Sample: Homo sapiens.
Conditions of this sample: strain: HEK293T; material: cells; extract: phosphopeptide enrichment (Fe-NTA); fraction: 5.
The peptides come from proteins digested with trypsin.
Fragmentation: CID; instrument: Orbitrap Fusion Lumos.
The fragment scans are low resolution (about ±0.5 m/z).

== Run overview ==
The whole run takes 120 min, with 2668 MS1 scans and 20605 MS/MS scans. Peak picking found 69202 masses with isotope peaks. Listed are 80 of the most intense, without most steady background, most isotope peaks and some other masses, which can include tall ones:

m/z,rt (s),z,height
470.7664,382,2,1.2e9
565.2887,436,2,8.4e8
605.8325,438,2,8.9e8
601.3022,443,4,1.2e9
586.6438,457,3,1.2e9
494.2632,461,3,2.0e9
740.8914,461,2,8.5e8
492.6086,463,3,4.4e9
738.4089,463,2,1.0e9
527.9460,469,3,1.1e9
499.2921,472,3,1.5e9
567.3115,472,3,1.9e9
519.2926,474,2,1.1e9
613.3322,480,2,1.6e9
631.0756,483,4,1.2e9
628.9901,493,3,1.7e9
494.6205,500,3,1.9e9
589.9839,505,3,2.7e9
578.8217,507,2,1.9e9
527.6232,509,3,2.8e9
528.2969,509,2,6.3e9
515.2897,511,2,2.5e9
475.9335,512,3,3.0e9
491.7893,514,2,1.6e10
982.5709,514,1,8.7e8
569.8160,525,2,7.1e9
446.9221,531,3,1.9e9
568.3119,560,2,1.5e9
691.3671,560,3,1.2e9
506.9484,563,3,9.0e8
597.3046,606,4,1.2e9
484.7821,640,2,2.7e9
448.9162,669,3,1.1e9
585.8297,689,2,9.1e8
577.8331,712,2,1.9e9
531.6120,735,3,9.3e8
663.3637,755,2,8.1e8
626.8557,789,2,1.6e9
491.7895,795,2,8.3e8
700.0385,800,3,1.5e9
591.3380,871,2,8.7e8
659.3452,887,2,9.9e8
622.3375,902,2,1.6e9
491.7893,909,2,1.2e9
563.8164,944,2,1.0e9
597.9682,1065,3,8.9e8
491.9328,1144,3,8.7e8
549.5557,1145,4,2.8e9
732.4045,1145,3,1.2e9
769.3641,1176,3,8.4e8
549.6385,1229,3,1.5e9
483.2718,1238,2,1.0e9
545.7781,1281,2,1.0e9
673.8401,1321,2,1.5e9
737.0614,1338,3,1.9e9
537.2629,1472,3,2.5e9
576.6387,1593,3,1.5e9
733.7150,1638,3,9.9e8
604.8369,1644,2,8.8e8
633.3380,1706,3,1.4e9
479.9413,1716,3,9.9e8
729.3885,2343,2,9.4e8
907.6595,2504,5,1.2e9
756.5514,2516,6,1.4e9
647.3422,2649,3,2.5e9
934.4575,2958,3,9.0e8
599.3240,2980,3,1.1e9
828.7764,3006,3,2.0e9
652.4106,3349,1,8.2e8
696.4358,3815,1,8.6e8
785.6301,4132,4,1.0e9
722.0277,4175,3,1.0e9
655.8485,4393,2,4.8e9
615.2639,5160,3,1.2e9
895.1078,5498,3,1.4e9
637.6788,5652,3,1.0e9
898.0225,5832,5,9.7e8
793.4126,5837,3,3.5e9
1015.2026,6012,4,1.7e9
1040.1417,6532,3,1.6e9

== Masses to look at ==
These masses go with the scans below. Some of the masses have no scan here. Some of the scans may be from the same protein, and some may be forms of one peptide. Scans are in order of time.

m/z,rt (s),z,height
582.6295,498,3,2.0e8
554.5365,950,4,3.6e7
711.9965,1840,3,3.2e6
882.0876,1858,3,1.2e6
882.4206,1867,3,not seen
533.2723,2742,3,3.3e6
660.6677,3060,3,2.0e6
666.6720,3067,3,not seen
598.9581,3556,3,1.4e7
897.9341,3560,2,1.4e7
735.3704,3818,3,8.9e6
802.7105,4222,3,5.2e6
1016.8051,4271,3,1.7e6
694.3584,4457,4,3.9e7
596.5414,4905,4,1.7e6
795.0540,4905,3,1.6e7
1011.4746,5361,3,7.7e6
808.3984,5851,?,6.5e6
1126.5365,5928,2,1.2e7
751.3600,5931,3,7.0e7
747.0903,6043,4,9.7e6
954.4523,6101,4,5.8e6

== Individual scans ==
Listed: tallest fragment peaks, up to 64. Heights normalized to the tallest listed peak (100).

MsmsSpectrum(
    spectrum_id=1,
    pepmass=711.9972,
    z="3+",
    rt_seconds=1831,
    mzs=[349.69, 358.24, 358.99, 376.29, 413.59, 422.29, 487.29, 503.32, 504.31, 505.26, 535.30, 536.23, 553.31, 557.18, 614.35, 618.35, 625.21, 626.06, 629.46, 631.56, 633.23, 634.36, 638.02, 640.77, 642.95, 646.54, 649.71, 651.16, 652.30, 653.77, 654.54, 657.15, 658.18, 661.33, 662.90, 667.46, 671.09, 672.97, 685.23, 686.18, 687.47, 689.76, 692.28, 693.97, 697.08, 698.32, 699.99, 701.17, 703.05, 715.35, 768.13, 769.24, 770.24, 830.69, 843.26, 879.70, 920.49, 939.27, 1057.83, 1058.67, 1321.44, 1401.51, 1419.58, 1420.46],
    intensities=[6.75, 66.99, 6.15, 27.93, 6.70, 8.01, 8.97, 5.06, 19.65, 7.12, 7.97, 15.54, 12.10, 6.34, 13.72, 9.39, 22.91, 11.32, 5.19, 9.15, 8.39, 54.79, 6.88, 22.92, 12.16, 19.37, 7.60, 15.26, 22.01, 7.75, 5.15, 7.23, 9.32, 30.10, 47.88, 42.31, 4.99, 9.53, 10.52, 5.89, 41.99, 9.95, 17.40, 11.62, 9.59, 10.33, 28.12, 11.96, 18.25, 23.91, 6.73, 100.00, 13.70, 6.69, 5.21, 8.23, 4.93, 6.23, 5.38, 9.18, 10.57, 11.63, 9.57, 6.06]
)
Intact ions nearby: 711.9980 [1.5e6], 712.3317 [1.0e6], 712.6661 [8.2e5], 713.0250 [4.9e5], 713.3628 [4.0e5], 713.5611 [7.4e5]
Peaks accounted for: 769.24 [b5], 358.24 [y1-H2O or y4++], 634.36 [y11-H3PO4++ or y10++], 661.33 [b12-H3PO4++], 376.29 [y1], 715.35 [y4], 504.31 [y2], 646.54 [b11++], 770.24 [b5 iso1], 1401.51 [b12-H2O], 1321.44 [b12-H3PO4], 698.32 [b4 or y4-NH3], 1419.58 [b12], 618.35 [y3], 487.29 [y2-NH3], 879.70 [y15++ or b15++], 422.29 [y5++], 505.26 [y2 iso1], 557.18 [y9-H3PO4++], 1420.46 [b12 iso1], 843.26 [y5]
Leading candidate: (tmt)-FS(ph)PGAPGGS(ph)GSQPNQK(tmt)
Reliability: strong
Competing matches: (tmt)-FS(ph)PGAPGGSGS(ph)QPNQK(tmt) (very weak)
Source protein: Zyxin (ZYX, Q15942)

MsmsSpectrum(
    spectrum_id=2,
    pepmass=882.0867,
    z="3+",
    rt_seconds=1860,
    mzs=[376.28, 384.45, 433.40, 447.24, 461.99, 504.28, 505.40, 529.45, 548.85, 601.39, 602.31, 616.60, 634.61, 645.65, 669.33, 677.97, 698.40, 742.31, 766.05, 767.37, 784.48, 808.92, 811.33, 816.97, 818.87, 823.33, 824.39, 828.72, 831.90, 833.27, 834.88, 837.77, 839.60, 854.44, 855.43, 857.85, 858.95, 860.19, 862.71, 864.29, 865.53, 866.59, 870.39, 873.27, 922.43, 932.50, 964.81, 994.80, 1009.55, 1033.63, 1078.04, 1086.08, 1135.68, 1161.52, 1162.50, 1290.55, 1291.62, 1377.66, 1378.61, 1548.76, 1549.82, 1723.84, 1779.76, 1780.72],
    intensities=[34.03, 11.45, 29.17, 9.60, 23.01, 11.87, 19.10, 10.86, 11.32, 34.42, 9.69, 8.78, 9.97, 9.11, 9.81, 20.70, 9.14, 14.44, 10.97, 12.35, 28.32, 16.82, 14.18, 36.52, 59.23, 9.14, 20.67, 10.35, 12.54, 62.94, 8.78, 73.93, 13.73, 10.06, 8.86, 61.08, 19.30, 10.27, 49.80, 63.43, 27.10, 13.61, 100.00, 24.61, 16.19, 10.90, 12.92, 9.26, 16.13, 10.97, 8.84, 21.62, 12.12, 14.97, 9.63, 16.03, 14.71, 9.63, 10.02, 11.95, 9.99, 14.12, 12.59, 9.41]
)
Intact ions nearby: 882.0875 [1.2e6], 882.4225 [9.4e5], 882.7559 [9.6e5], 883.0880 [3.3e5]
Peaks accounted for: 818.87 [b14++], 601.39 [y4], 376.28 [y1], 433.40 [y6++], 461.99 [y7++], 1086.08 [b21-H3PO4++], 677.97 [y12++], 824.39 [y7-H3PO4], 505.40 [y8++], 922.43 [y7], 1009.55 [y8], 1290.55 [b10], 1161.52 [b9], 1291.62 [b10 iso1], 742.31 [y13++], 1779.76 [b16], 767.37 [y6-H3PO4], 1548.76 [b13], 504.28 [y3], 548.85 [y9++], 766.05 [b13-H2O++], 1033.63 [b8], 932.50 [b7], 529.45 [b3], 1378.61 [b11 iso1], 1549.82 [b13 iso1], 634.61 [y11++], 602.31 [y4 iso1], 1162.50 [b9 iso1], 1377.66 [b11], 447.24 [y2], 1780.72 [b16 iso1]
Leading candidate: (tmt)-LSVSSNDTQESGNSSGPS(ph)PGAK(tmt)
Reliability: very strong
Competing matches: none
Source protein: Brefeldin A-inhibited guanine nucleotide-exchange protein 1 (ARFGEF1, Q9Y6D6)

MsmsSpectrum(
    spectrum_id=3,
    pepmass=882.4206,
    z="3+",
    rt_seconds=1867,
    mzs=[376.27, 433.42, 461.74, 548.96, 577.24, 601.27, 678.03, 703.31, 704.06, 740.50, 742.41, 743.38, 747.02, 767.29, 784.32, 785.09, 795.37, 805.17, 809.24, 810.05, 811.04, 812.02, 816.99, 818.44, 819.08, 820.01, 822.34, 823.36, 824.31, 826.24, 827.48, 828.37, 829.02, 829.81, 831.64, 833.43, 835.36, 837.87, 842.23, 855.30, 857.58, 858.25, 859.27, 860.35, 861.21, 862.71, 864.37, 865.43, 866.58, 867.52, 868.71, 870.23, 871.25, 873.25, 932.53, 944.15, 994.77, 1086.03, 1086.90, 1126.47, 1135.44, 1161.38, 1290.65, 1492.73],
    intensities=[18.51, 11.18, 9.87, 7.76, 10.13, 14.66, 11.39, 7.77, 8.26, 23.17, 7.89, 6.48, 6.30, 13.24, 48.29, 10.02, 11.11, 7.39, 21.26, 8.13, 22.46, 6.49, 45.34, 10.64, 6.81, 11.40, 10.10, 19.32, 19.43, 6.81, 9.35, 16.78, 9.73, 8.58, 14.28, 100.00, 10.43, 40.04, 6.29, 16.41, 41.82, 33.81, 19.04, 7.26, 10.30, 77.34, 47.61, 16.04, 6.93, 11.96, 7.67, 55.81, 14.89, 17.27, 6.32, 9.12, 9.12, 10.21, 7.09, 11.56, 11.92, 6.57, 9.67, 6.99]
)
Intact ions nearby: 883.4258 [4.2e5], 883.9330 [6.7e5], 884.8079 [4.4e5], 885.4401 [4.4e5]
Peaks accounted for: 824.31 [y7-H3PO4], 376.27 [y1], 601.27 [y4], 767.29 [y6-H3PO4], 1135.44 [b21++], 678.03 [y12++], 433.42 [y6++], 818.44 [b14++], 1086.03 [b21-H3PO4++], 461.74 [y7++], 1290.65 [b10], 742.41 [y13++], 703.31 [b5], 548.96 [y9++], 1161.38 [b9], 932.53 [b7]
Leading candidate: (tmt)-LSVSSNDTQESGNSSGPS(ph)PGAK(tmt) via the M+1 peak
Reliability: moderate
Competing matches: none
Source protein: Brefeldin A-inhibited guanine nucleotide-exchange protein 1 (ARFGEF1, Q9Y6D6), if the peptide is right

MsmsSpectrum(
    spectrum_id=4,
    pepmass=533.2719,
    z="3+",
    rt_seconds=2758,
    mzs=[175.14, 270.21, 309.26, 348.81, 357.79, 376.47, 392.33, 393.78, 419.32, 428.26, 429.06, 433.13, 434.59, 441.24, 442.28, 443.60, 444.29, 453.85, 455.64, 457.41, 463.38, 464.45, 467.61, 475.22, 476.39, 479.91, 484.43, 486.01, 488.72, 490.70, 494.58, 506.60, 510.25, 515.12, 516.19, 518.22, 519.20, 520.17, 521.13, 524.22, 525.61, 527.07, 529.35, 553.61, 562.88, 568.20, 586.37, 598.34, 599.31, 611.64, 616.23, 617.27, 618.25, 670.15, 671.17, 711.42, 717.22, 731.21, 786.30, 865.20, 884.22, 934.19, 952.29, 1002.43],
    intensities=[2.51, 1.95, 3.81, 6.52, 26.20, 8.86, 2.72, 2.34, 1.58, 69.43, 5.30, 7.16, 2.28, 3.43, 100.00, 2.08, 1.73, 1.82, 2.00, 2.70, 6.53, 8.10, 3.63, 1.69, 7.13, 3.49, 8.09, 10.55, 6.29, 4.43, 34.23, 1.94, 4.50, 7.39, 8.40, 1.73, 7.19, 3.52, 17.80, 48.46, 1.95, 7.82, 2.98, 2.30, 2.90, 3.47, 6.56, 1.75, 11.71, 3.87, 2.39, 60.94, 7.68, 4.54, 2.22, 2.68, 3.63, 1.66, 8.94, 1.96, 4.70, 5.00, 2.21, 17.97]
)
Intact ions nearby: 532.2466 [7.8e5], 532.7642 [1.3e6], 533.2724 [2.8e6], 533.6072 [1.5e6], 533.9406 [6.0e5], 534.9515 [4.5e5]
Peaks accounted for: 442.28 [b7-H3PO4++], 617.27 [y4], 357.79 [y5++], 599.31 [y4-H2O], 786.30 [b6-H3PO4], 376.47 [y1], 618.25 [y4 iso1], 586.37 [b4], 463.38 [y2], 441.24 [y6++], 529.35 [b3], 562.88 [b10-H3PO4++], 392.33 [y6-H3PO4++], 393.78 [b6-H3PO4++]
Leading candidate: (tmt)-GELGMS(ph)PPGSK(tmt)
Reliability: very strong
Competing matches: none
Source protein: Chromobox protein homolog 2 (CBX2, Q14781)

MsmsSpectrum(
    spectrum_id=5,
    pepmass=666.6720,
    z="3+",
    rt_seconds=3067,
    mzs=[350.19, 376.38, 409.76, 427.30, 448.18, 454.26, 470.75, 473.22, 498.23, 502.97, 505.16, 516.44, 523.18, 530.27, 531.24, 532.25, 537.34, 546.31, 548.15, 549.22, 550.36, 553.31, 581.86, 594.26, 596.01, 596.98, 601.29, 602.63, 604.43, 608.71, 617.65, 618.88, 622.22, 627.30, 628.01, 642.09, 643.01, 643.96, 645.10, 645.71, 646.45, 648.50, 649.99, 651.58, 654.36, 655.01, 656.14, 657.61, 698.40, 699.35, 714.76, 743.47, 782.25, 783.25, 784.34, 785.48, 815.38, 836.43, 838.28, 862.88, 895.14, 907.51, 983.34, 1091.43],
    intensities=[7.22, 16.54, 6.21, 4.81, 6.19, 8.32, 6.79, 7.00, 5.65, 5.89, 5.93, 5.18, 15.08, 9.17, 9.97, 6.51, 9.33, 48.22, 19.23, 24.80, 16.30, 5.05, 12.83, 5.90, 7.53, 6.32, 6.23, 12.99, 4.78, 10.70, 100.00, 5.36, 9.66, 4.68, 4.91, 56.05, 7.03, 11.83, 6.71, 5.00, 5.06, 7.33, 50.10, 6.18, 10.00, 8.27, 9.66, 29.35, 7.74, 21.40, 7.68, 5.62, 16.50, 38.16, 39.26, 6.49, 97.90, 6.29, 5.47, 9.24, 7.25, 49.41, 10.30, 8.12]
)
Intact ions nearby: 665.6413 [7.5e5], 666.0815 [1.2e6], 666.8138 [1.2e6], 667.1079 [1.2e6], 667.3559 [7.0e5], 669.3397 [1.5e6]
Peaks accounted for: 907.51 [b6], 546.31 [y8++], 376.38 [y1], 523.18 [y2], 581.86 [y9++], 622.22 [b3], 537.34 [y8-H2O++], 454.26 [b7-H3PO4++ or b6++], 1091.43 [y8], 836.43 [b5], 838.28 [y5]
Leading candidate: (tmt)-S(ph)PQTLAPVGEDAM(ox)K(tmt)
Reliability: moderate
Competing matches: (tmt)-SPQT(ph)LAPVGEDAM(ox)K(tmt) (very weak)
Source protein: Symplekin (SYMPK, Q92797)

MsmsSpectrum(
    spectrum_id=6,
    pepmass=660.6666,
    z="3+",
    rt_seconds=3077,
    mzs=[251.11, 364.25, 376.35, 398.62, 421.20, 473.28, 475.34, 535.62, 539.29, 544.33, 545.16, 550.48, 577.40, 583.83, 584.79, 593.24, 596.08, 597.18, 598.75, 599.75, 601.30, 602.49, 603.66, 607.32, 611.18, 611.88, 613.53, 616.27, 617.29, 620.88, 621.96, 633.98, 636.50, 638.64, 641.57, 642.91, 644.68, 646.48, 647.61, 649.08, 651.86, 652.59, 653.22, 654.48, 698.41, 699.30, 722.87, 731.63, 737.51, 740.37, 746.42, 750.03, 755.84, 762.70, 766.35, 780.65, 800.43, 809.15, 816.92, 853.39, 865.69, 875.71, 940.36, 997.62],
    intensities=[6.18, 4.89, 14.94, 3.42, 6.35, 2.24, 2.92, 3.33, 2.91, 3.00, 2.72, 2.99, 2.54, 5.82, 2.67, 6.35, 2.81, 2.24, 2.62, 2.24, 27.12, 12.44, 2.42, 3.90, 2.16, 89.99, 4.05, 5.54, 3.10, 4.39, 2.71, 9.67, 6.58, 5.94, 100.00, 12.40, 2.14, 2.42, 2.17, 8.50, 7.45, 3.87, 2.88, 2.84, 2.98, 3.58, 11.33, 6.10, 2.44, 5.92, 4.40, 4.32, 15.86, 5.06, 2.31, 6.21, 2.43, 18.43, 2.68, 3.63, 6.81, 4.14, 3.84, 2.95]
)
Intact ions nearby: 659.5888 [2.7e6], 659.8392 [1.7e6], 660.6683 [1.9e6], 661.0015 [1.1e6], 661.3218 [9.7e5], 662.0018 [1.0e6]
Peaks accounted for: 641.57 [y9++], 601.30 [b6-H3PO4], 809.15 [y12++], 376.35 [y1], 602.49 [b6-H3PO4 iso1], 722.87 [y10-H2O++], 421.20 [b4], 251.11 [b2], 364.25 [b3], 853.39 [y5], 699.30 [b6], 544.33 [y7++], 698.41 [b7-H3PO4], 539.29 [y2], 766.35 [y4]
Leading candidate: (ac)-AHLGPT(ph)PPPHSLNYK(tmt)
Reliability: very strong
Competing matches: none
Source protein: Zinc finger protein basonuclin-2 (BNC2, Q6ZN30)

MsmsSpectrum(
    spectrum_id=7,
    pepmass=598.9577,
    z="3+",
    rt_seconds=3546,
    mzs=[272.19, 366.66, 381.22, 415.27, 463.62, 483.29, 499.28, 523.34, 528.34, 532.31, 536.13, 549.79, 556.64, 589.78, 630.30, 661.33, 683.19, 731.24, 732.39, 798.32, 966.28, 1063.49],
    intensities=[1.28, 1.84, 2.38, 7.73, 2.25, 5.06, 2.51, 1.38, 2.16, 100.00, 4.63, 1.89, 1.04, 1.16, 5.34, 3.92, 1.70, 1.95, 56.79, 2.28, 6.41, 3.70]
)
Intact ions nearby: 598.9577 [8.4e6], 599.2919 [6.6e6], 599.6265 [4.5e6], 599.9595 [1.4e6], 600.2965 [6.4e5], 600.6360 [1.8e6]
Peaks accounted for: 532.31 [y9++], 732.39 [b6], 415.27 [b7++], 966.28 [y8], 630.30 [b11++], 483.29 [y9-H3PO4++], 536.13 [y4], 661.33 [b5], 1063.49 [y9], 798.32 [y6], 463.62 [b8++], 272.19 [y2]
Leading candidate: (tmt)-LSSSGAPPADFPS(ph)PR
Reliability: very strong
Competing matches: none
Source protein: DNA helicase B (HELB, Q8NG08)

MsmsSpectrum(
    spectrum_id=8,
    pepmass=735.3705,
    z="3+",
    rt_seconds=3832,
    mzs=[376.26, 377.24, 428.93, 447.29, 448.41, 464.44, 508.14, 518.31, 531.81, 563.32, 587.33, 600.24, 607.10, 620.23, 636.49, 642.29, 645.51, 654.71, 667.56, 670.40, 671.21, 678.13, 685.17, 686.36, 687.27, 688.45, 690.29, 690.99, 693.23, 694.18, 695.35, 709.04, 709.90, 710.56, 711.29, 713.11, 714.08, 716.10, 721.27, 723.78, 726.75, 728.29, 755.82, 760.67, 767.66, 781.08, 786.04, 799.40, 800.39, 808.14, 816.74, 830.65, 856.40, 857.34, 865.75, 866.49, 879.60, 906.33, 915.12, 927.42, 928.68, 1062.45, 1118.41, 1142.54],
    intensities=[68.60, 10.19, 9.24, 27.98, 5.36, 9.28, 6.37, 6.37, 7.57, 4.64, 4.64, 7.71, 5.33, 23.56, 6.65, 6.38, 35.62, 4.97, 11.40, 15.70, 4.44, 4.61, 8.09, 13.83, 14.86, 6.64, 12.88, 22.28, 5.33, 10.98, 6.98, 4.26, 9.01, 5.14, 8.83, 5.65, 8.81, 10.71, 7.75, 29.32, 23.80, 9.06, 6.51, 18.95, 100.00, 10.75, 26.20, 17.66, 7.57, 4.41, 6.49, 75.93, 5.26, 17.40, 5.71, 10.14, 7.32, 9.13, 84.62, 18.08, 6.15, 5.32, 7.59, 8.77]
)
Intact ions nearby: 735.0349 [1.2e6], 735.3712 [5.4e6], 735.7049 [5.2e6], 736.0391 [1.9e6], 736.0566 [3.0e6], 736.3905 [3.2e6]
Peaks accounted for: 915.12 [b16++], 830.65 [b15-H3PO4++], 376.26 [y1], 645.51 [b11++], 447.29 [y2], 760.67 [b13++], 927.42 [b8], 799.40 [b6], 377.24 [y1 iso1], 464.44 [b8++], 728.29 [b5], 709.90 [b12++], 711.29 [b5-NH3], 1142.54 [b10], 685.17 [y4], 600.24 [b4], 531.81 [y7++], 800.39 [b6 iso1], 518.31 [y3], 448.41 [y2 iso1], 1062.45 [y7], 856.40 [b7], 587.33 [y4-H3PO4]
Leading candidate: (tmt)-ADALQAGASQFETS(ph)AAK(tmt)
Reliability: strong
Competing matches: (tmt)-ADALQAGASQFET(ph)SAAK(tmt) (very weak)
Source protein: Vesicle-associated membrane protein 2 (VAMP2, P63027) (or a close relative)

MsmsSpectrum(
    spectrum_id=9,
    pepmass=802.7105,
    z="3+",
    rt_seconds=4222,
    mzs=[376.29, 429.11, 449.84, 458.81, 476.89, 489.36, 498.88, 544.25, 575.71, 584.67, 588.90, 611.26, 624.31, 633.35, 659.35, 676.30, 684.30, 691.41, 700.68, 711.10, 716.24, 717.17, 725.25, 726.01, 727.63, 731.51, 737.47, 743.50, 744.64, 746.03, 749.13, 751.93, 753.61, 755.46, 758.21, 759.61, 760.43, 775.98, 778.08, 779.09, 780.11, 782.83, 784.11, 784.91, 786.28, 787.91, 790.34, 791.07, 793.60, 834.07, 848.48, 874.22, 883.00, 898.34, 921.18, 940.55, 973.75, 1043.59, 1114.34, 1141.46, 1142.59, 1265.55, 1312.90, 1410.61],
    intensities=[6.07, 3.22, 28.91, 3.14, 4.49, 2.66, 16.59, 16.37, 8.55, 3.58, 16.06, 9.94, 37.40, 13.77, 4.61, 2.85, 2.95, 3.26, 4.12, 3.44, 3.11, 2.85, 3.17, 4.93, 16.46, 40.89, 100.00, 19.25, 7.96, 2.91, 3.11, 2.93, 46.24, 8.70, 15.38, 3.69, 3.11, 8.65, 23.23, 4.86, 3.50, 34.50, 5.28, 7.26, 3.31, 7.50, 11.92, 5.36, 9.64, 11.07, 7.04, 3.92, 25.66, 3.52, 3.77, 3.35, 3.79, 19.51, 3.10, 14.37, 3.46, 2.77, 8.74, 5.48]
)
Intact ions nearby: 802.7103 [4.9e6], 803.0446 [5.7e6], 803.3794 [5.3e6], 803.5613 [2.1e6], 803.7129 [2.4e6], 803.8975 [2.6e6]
Peaks accounted for: 624.31 [b9-H2O++], 449.84 [b6-H3PO4++], 883.00 [b14-H3PO4++], 1043.59 [y10-H3PO4], 544.25 [y5], 1141.46 [y10], 633.35 [b9++ or b10-H3PO4++], 848.48 [b13++], 1410.61 [y13], 726.01 [b12-H3PO4++], 584.67 [b9-H3PO4++], 1142.59 [y10 iso1], 676.30 [b11-H3PO4++], 1265.55 [b9]
Leading candidate: (tmt)-QAPFRS(ph)PTAPSVFS(ph)PTGNR
Reliability: very strong
Competing matches: none
Source protein: Negative elongation factor A (NELFA, Q9H3P2)

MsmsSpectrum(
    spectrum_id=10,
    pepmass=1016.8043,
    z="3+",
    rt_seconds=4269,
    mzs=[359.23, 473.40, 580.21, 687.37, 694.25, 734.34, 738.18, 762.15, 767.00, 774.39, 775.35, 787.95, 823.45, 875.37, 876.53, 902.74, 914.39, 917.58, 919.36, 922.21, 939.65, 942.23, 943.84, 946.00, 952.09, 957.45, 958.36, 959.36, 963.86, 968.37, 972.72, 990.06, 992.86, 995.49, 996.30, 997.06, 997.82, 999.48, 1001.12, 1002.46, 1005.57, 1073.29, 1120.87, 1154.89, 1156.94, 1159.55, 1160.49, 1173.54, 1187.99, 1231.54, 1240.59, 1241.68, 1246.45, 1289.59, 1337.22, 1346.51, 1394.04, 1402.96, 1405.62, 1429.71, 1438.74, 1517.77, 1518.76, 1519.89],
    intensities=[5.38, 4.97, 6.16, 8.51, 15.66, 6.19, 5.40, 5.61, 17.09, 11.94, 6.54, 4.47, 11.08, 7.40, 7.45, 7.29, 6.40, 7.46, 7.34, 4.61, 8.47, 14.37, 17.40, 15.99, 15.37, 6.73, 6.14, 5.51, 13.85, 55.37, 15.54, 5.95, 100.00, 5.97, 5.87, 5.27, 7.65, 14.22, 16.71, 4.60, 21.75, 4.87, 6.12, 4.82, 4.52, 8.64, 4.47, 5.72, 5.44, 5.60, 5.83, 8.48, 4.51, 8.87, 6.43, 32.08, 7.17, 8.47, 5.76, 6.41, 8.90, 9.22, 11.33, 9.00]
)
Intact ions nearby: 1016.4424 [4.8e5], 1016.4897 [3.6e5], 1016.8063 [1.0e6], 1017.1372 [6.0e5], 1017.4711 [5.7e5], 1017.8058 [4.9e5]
Peaks accounted for: 992.86 [y19-H2O++], 694.25 [y12++], 774.39 [y7], 1517.77 [b13], 1159.55 [b9], 687.37 [y6], 939.65 [b17-H3PO4++], 775.35 [y7 iso1], 914.39 [b7-H2O], 1240.59 [y11], 1246.45 [b10], 787.95 [b14++], 1160.49 [b9 iso1]
Leading candidate: (tmt)-ESADENGNLSSALGSM(ox)S(ph)PTTSSQILAR
Reliability: moderate
Competing matches: (tmt)-ESADENGNLSSALGS(ph)M(ox)SPTTSSQILAR (very weak); (tmt)-ESADENGNLSSALGSM(ox)SPTT(ph)SSQILAR (very weak)
Source protein: Hairy/enhancer-of-split related with YRPW motif protein 1 (HEY1, Q9Y5J3)

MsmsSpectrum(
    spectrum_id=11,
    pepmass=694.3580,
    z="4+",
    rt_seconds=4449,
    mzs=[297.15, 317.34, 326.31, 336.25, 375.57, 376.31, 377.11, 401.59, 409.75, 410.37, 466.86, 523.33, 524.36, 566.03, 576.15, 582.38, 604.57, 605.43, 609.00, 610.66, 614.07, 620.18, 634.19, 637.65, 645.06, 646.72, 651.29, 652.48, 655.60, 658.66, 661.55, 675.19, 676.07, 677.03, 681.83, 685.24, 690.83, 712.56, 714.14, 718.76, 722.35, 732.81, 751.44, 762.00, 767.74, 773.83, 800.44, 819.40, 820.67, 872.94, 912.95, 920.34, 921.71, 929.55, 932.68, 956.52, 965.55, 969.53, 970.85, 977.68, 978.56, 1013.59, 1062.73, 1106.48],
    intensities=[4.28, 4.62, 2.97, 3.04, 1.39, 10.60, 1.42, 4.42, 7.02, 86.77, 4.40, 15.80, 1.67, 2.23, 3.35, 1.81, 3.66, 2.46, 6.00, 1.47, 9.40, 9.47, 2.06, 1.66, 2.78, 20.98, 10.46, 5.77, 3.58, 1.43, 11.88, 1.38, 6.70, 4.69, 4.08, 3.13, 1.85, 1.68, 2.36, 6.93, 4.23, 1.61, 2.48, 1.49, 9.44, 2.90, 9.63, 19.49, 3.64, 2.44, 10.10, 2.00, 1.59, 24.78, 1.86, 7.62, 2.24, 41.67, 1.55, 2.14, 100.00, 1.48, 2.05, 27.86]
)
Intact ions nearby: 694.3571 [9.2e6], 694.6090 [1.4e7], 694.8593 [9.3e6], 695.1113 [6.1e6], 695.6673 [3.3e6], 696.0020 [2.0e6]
Peaks accounted for: 978.56 [b16++], 410.37 [y5++], 969.53 [b16-H2O++], 929.55 [b16-H3PO4++], 646.72 [b10-H2O++ or b10-NH3++], 819.40 [y5], 523.33 [y2], 376.31 [y1], 651.29 [y3], 912.95 [b15-H2O++], 652.48 [y3 iso1], 466.86 [y6++], 722.35 [y4], 326.31 [y3++], 773.83 [b13-H3PO4++], 872.94 [b15-H3PO4++], 1062.73 [b18++], 524.36 [y2 iso1], 377.11 [y1 iso1]
Leading candidate: (tmt)-EASRPPEEPSAPS(ph)PTLPAQFK(tmt)
Reliability: weak
Competing matches: (tmt)-EASRPPEEPS(ph)APSPTLPAQFK(tmt) (very weak); (tmt)-EAS(ph)RPPEEPSAPSPTLPAQFK(tmt) (very weak)
Source protein: Negative elongation factor A (NELFA, Q9H3P2)

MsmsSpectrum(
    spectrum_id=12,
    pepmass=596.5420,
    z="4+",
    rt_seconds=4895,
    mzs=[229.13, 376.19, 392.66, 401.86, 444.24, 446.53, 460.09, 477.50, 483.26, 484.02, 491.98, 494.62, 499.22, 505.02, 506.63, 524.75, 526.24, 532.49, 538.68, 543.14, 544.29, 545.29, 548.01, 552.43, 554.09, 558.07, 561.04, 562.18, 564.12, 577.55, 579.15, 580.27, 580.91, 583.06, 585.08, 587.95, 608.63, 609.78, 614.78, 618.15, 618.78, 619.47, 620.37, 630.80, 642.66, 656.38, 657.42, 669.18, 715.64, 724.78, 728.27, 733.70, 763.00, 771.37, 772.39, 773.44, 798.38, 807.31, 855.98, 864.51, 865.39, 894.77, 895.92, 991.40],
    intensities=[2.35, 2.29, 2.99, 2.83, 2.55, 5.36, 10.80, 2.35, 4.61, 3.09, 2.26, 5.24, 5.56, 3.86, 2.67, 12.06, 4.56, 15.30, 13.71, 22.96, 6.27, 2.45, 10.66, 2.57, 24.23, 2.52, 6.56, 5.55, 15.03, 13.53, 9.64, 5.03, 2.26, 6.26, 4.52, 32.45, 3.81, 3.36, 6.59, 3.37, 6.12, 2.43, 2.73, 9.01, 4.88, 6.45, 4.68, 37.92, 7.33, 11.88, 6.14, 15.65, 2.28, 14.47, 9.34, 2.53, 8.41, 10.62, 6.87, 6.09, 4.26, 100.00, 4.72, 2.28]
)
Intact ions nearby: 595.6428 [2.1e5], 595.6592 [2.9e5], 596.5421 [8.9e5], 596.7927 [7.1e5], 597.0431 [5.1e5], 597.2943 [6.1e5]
Peaks accounted for: 669.18 [y11++], 554.09 [y9++], 543.14 [b3], 733.70 [y12++], 771.37 [b5], 724.78 [y12-NH3++ or y12-H2O++], 807.31 [y13++], 772.39 [b5 iso1], 656.38 [b4], 544.29 [b3 iso1], 864.51 [y14++], 483.26 [y4], 618.15 [y10++], 444.24 [b2]
Leading candidate: (tmt)-TLVLDFETEGERNS(ph)PNPR
Reliability: strong
Competing matches: none
Source protein: Zinc finger protein 318 (ZNF318, Q5VUA4)

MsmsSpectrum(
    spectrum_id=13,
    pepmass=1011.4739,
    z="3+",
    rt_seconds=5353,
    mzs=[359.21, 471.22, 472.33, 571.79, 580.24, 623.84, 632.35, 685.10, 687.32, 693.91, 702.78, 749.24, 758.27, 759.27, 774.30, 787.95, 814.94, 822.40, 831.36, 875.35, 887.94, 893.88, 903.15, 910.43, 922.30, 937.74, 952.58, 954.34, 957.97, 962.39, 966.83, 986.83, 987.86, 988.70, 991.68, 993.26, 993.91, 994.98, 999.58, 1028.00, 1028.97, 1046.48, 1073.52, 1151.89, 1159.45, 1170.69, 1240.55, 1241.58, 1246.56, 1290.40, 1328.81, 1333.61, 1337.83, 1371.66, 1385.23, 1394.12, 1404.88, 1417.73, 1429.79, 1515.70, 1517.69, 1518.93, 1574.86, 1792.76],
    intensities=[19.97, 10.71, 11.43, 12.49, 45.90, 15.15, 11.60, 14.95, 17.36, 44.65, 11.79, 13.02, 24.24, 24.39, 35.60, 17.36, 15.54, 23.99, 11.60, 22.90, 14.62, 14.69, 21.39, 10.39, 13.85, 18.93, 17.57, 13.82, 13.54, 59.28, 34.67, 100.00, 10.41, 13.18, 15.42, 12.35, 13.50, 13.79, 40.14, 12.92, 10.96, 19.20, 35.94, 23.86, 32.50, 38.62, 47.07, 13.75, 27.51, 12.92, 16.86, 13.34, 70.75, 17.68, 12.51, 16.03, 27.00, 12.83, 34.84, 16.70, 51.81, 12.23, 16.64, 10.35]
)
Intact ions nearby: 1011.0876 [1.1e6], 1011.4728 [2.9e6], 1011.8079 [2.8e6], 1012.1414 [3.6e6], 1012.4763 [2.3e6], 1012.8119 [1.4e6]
Peaks accounted for: 1337.83 [y26++ or b24++], 1517.69 [b13], 1240.55 [y11], 580.24 [b9++], 1073.52 [y10], 774.30 [y7], 1429.79 [b26++], 1159.45 [b9], 1246.56 [b10], 759.27 [b13++], 758.27 [y14++], 822.40 [b15-H2O++], 875.35 [b6], 359.21 [y3 or b1], 1046.48 [b8], 937.74 [y18++], 1371.66 [y12], 687.32 [y6], 787.95 [b14++], 1328.81 [y26-H2O++ or b24-H2O++], 1515.70 [y14], 1574.86 [b14], 1394.12 [b25++], 814.94 [y15++], 623.84 [b10++], 893.88 [y17++], 887.94 [b16-H2O++], 1241.58 [y11 iso1], 993.91 [y19++], 1333.61 [b11], 1417.73 [y14-H3PO4], 1385.23 [b25-H2O++], 571.79 [y11-H3PO4++], 702.78 [b12++], 632.35 [b4], 831.36 [b15++], 472.33 [y4], 1792.76 [b16]
Leading candidate: (tmt)-ESADENGNLSSALGSMS(ph)PTTSSQILAR
Reliability: strong
Competing matches: none
Source protein: Hairy/enhancer-of-split related with YRPW motif protein 1 (HEY1, Q9Y5J3)

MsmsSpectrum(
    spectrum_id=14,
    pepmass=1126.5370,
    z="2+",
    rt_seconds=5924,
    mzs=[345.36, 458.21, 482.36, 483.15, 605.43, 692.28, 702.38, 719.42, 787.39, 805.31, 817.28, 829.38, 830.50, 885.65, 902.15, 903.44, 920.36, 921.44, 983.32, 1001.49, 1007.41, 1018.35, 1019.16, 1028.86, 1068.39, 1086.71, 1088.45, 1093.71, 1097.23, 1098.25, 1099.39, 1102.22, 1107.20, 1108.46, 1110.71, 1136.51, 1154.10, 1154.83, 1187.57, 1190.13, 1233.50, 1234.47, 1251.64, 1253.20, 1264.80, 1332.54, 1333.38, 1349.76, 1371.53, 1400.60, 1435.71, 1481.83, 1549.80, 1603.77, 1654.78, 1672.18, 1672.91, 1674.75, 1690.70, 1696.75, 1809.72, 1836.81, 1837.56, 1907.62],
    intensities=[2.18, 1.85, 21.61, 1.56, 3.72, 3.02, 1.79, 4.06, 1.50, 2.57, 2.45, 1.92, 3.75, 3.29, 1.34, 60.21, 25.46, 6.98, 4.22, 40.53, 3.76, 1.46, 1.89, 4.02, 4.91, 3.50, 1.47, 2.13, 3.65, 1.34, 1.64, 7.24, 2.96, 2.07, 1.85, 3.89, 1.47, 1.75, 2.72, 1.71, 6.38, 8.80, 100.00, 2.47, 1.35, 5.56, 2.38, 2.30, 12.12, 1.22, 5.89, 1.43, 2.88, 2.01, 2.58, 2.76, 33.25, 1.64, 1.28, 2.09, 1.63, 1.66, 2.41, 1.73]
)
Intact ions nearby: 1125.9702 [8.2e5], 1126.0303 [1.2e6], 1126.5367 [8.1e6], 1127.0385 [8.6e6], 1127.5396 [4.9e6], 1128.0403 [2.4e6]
Peaks accounted for: 1251.64 [b9], 903.44 [y9-H3PO4], 1001.49 [y9], 1672.91 [b14-H3PO4], 920.36 [b6], 482.36 [y4], 1234.47 [y12-H3PO4], 921.44 [b6 iso1], 1233.50 [b9-H2O], 1435.71 [b11], 1332.54 [y12], 983.32 [y9-H2O], 719.42 [y7-H3PO4], 1136.51 [b8], 1007.41 [b7], 605.43 [b3], 692.28 [b4], 1549.80 [y15-H3PO4], 805.31 [b5], 817.28 [y7], 1333.38 [y12 iso1], 1349.76 [y13-H3PO4], 345.36 [b1], 1696.75 [y16-H3PO4], 1108.46 [a8], 1603.77 [b13]
Leading candidate: (tmt)-DLFSLDSEDPSPAS(ph)PPLR
Reliability: very strong
Competing matches: none
Source protein: PAXIP1-associated glutamate-rich protein 1 (PAGR1, Q9BTK6)

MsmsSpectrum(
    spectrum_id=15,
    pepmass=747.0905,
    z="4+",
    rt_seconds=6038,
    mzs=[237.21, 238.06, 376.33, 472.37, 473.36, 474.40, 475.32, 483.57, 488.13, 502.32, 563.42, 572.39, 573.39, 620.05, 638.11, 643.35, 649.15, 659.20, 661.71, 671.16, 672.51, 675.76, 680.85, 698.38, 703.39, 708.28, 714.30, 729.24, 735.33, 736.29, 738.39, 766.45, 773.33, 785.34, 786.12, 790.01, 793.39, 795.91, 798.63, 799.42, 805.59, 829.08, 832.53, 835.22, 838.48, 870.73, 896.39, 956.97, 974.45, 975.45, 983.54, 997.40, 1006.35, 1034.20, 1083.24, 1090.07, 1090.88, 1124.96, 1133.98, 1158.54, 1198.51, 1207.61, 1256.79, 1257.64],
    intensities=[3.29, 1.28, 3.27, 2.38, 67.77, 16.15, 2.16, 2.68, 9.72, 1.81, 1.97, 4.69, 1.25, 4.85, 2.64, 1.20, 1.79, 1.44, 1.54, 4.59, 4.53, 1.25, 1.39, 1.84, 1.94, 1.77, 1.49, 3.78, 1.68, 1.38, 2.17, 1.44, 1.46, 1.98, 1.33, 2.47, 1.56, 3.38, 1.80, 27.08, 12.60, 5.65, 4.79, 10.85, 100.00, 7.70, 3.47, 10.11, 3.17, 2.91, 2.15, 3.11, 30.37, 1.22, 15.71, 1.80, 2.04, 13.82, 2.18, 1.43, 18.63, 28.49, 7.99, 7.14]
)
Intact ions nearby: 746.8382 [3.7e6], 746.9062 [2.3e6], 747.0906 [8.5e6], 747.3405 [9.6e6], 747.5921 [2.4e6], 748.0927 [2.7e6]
Peaks accounted for: -
Leading candidate: no confident match

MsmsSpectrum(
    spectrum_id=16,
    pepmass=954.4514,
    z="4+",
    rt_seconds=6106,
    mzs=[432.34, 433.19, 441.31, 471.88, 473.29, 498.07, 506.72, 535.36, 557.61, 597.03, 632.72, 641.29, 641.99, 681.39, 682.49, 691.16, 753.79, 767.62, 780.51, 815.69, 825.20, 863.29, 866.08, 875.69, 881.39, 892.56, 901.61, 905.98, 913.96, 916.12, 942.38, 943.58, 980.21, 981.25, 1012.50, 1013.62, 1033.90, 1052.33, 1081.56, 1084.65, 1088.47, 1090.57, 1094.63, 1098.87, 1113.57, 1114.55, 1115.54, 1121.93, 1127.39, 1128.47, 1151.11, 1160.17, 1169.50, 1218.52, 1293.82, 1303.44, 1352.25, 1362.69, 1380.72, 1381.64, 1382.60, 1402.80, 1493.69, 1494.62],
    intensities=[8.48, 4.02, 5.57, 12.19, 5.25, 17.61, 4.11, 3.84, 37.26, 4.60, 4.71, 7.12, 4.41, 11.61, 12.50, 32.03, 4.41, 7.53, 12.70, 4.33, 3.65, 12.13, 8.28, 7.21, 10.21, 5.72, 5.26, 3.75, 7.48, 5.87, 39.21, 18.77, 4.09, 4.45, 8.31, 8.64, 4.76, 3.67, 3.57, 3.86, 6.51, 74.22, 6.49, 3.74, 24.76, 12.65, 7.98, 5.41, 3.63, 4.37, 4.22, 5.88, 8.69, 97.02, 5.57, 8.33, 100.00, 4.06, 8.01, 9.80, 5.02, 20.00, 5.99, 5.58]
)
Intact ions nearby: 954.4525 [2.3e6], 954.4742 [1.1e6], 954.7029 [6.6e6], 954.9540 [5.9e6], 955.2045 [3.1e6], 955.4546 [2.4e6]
Peaks accounted for: 942.38 [y8], 691.16 [b12++], 1113.57 [b9], 943.58 [y8 iso1], 780.51 [b6], 1114.55 [b9 iso1], 471.88 [y8++], 681.39 [b5], 881.39 [b7], 1169.50 [y21++], 1303.44 [y24++], 1012.50 [b8], 866.08 [b16-H3PO4++], 1380.72 [b12], 473.29 [y4], 1128.47 [y10], 1362.69 [b12-H2O]
Leading candidate: (tmt)-GPSPLVTMTPAVPAVT(ph)PVDEESSDGEPDQEAVQR
Reliability: weak
Competing matches: (tmt)-GPSPLVTMTPAVPAVTPVDEESS(ph)DGEPDQEAVQR (very weak); (tmt)-GPSPLVTMTPAVPAVTPVDEES(ph)SDGEPDQEAVQR (very weak)
Source protein: Isoform 4 of Serine/threonine-protein kinase SIK3 (SIK3, Q9Y2K2-8)

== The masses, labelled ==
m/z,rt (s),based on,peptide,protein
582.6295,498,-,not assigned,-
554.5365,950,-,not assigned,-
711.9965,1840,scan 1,(tmt)-FS(ph)PGAPGGS(ph)GSQPNQK(tmt) (site uncertain),ZYX
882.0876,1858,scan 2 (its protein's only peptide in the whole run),(tmt)-LSVSSNDTQESGNSSGPS(ph)PGAK(tmt),ARFGEF1 (rests on one peptide)
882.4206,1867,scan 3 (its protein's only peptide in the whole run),(tmt)-LSVSSNDTQESGNSSGPS(ph)PGAK(tmt) via the M+1 peak (uncertain),"ARFGEF1, if the peptide is right (rests on one peptide)"
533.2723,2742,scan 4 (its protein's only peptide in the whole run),(tmt)-GELGMS(ph)PPGSK(tmt),CBX2 (rests on one peptide)
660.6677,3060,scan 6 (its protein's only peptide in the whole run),(ac)-AHLGPT(ph)PPPHSLNYK(tmt),BNC2 (rests on one peptide)
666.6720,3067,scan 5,(tmt)-S(ph)PQTLAPVGEDAM(ox)K(tmt) (site uncertain),SYMPK
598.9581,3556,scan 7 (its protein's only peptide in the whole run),(tmt)-LSSSGAPPADFPS(ph)PR,HELB (rests on one peptide)
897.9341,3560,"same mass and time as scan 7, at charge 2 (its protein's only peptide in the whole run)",(tmt)-LSSSGAPPADFPS(ph)PR,HELB (rests on one peptide)
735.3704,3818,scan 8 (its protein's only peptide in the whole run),(tmt)-ADALQAGASQFETS(ph)AAK(tmt) (site uncertain),VAMP2 (or a close relative) (rests on one peptide)
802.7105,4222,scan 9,(tmt)-QAPFRS(ph)PTAPSVFS(ph)PTGNR,NELFA
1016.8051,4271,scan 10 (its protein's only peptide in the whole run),(tmt)-ESADENGNLSSALGSM(ox)S(ph)PTTSSQILAR (site uncertain),HEY1 (rests on one peptide)
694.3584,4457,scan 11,(tmt)-EASRPPEEPSAPS(ph)PTLPAQFK(tmt) (site uncertain),NELFA
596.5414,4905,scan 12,(tmt)-TLVLDFETEGERNS(ph)PNPR,ZNF318
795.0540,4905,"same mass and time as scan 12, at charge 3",(tmt)-TLVLDFETEGERNS(ph)PNPR,ZNF318
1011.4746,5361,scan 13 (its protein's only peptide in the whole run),(tmt)-ESADENGNLSSALGSMS(ph)PTTSSQILAR,HEY1 (rests on one peptide)
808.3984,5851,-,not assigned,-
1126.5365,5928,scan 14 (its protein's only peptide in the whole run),(tmt)-DLFSLDSEDPSPAS(ph)PPLR,PAGR1 (rests on one peptide)
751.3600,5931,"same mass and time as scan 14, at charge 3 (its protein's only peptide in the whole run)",(tmt)-DLFSLDSEDPSPAS(ph)PPLR,PAGR1 (rests on one peptide)
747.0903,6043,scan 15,not assigned,-
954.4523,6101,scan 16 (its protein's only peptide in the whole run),(tmt)-GPSPLVTMTPAVPAVT(ph)PVDEESSDGEPDQEAVQR (site uncertain),SIK3 (rests on one peptide)

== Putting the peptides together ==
- Scans 9 and 11: 2 peptides of Negative elongation factor A (NELFA, Q9H3P2). These scans cover residues 220-238 and 351-371 of its 528 residues.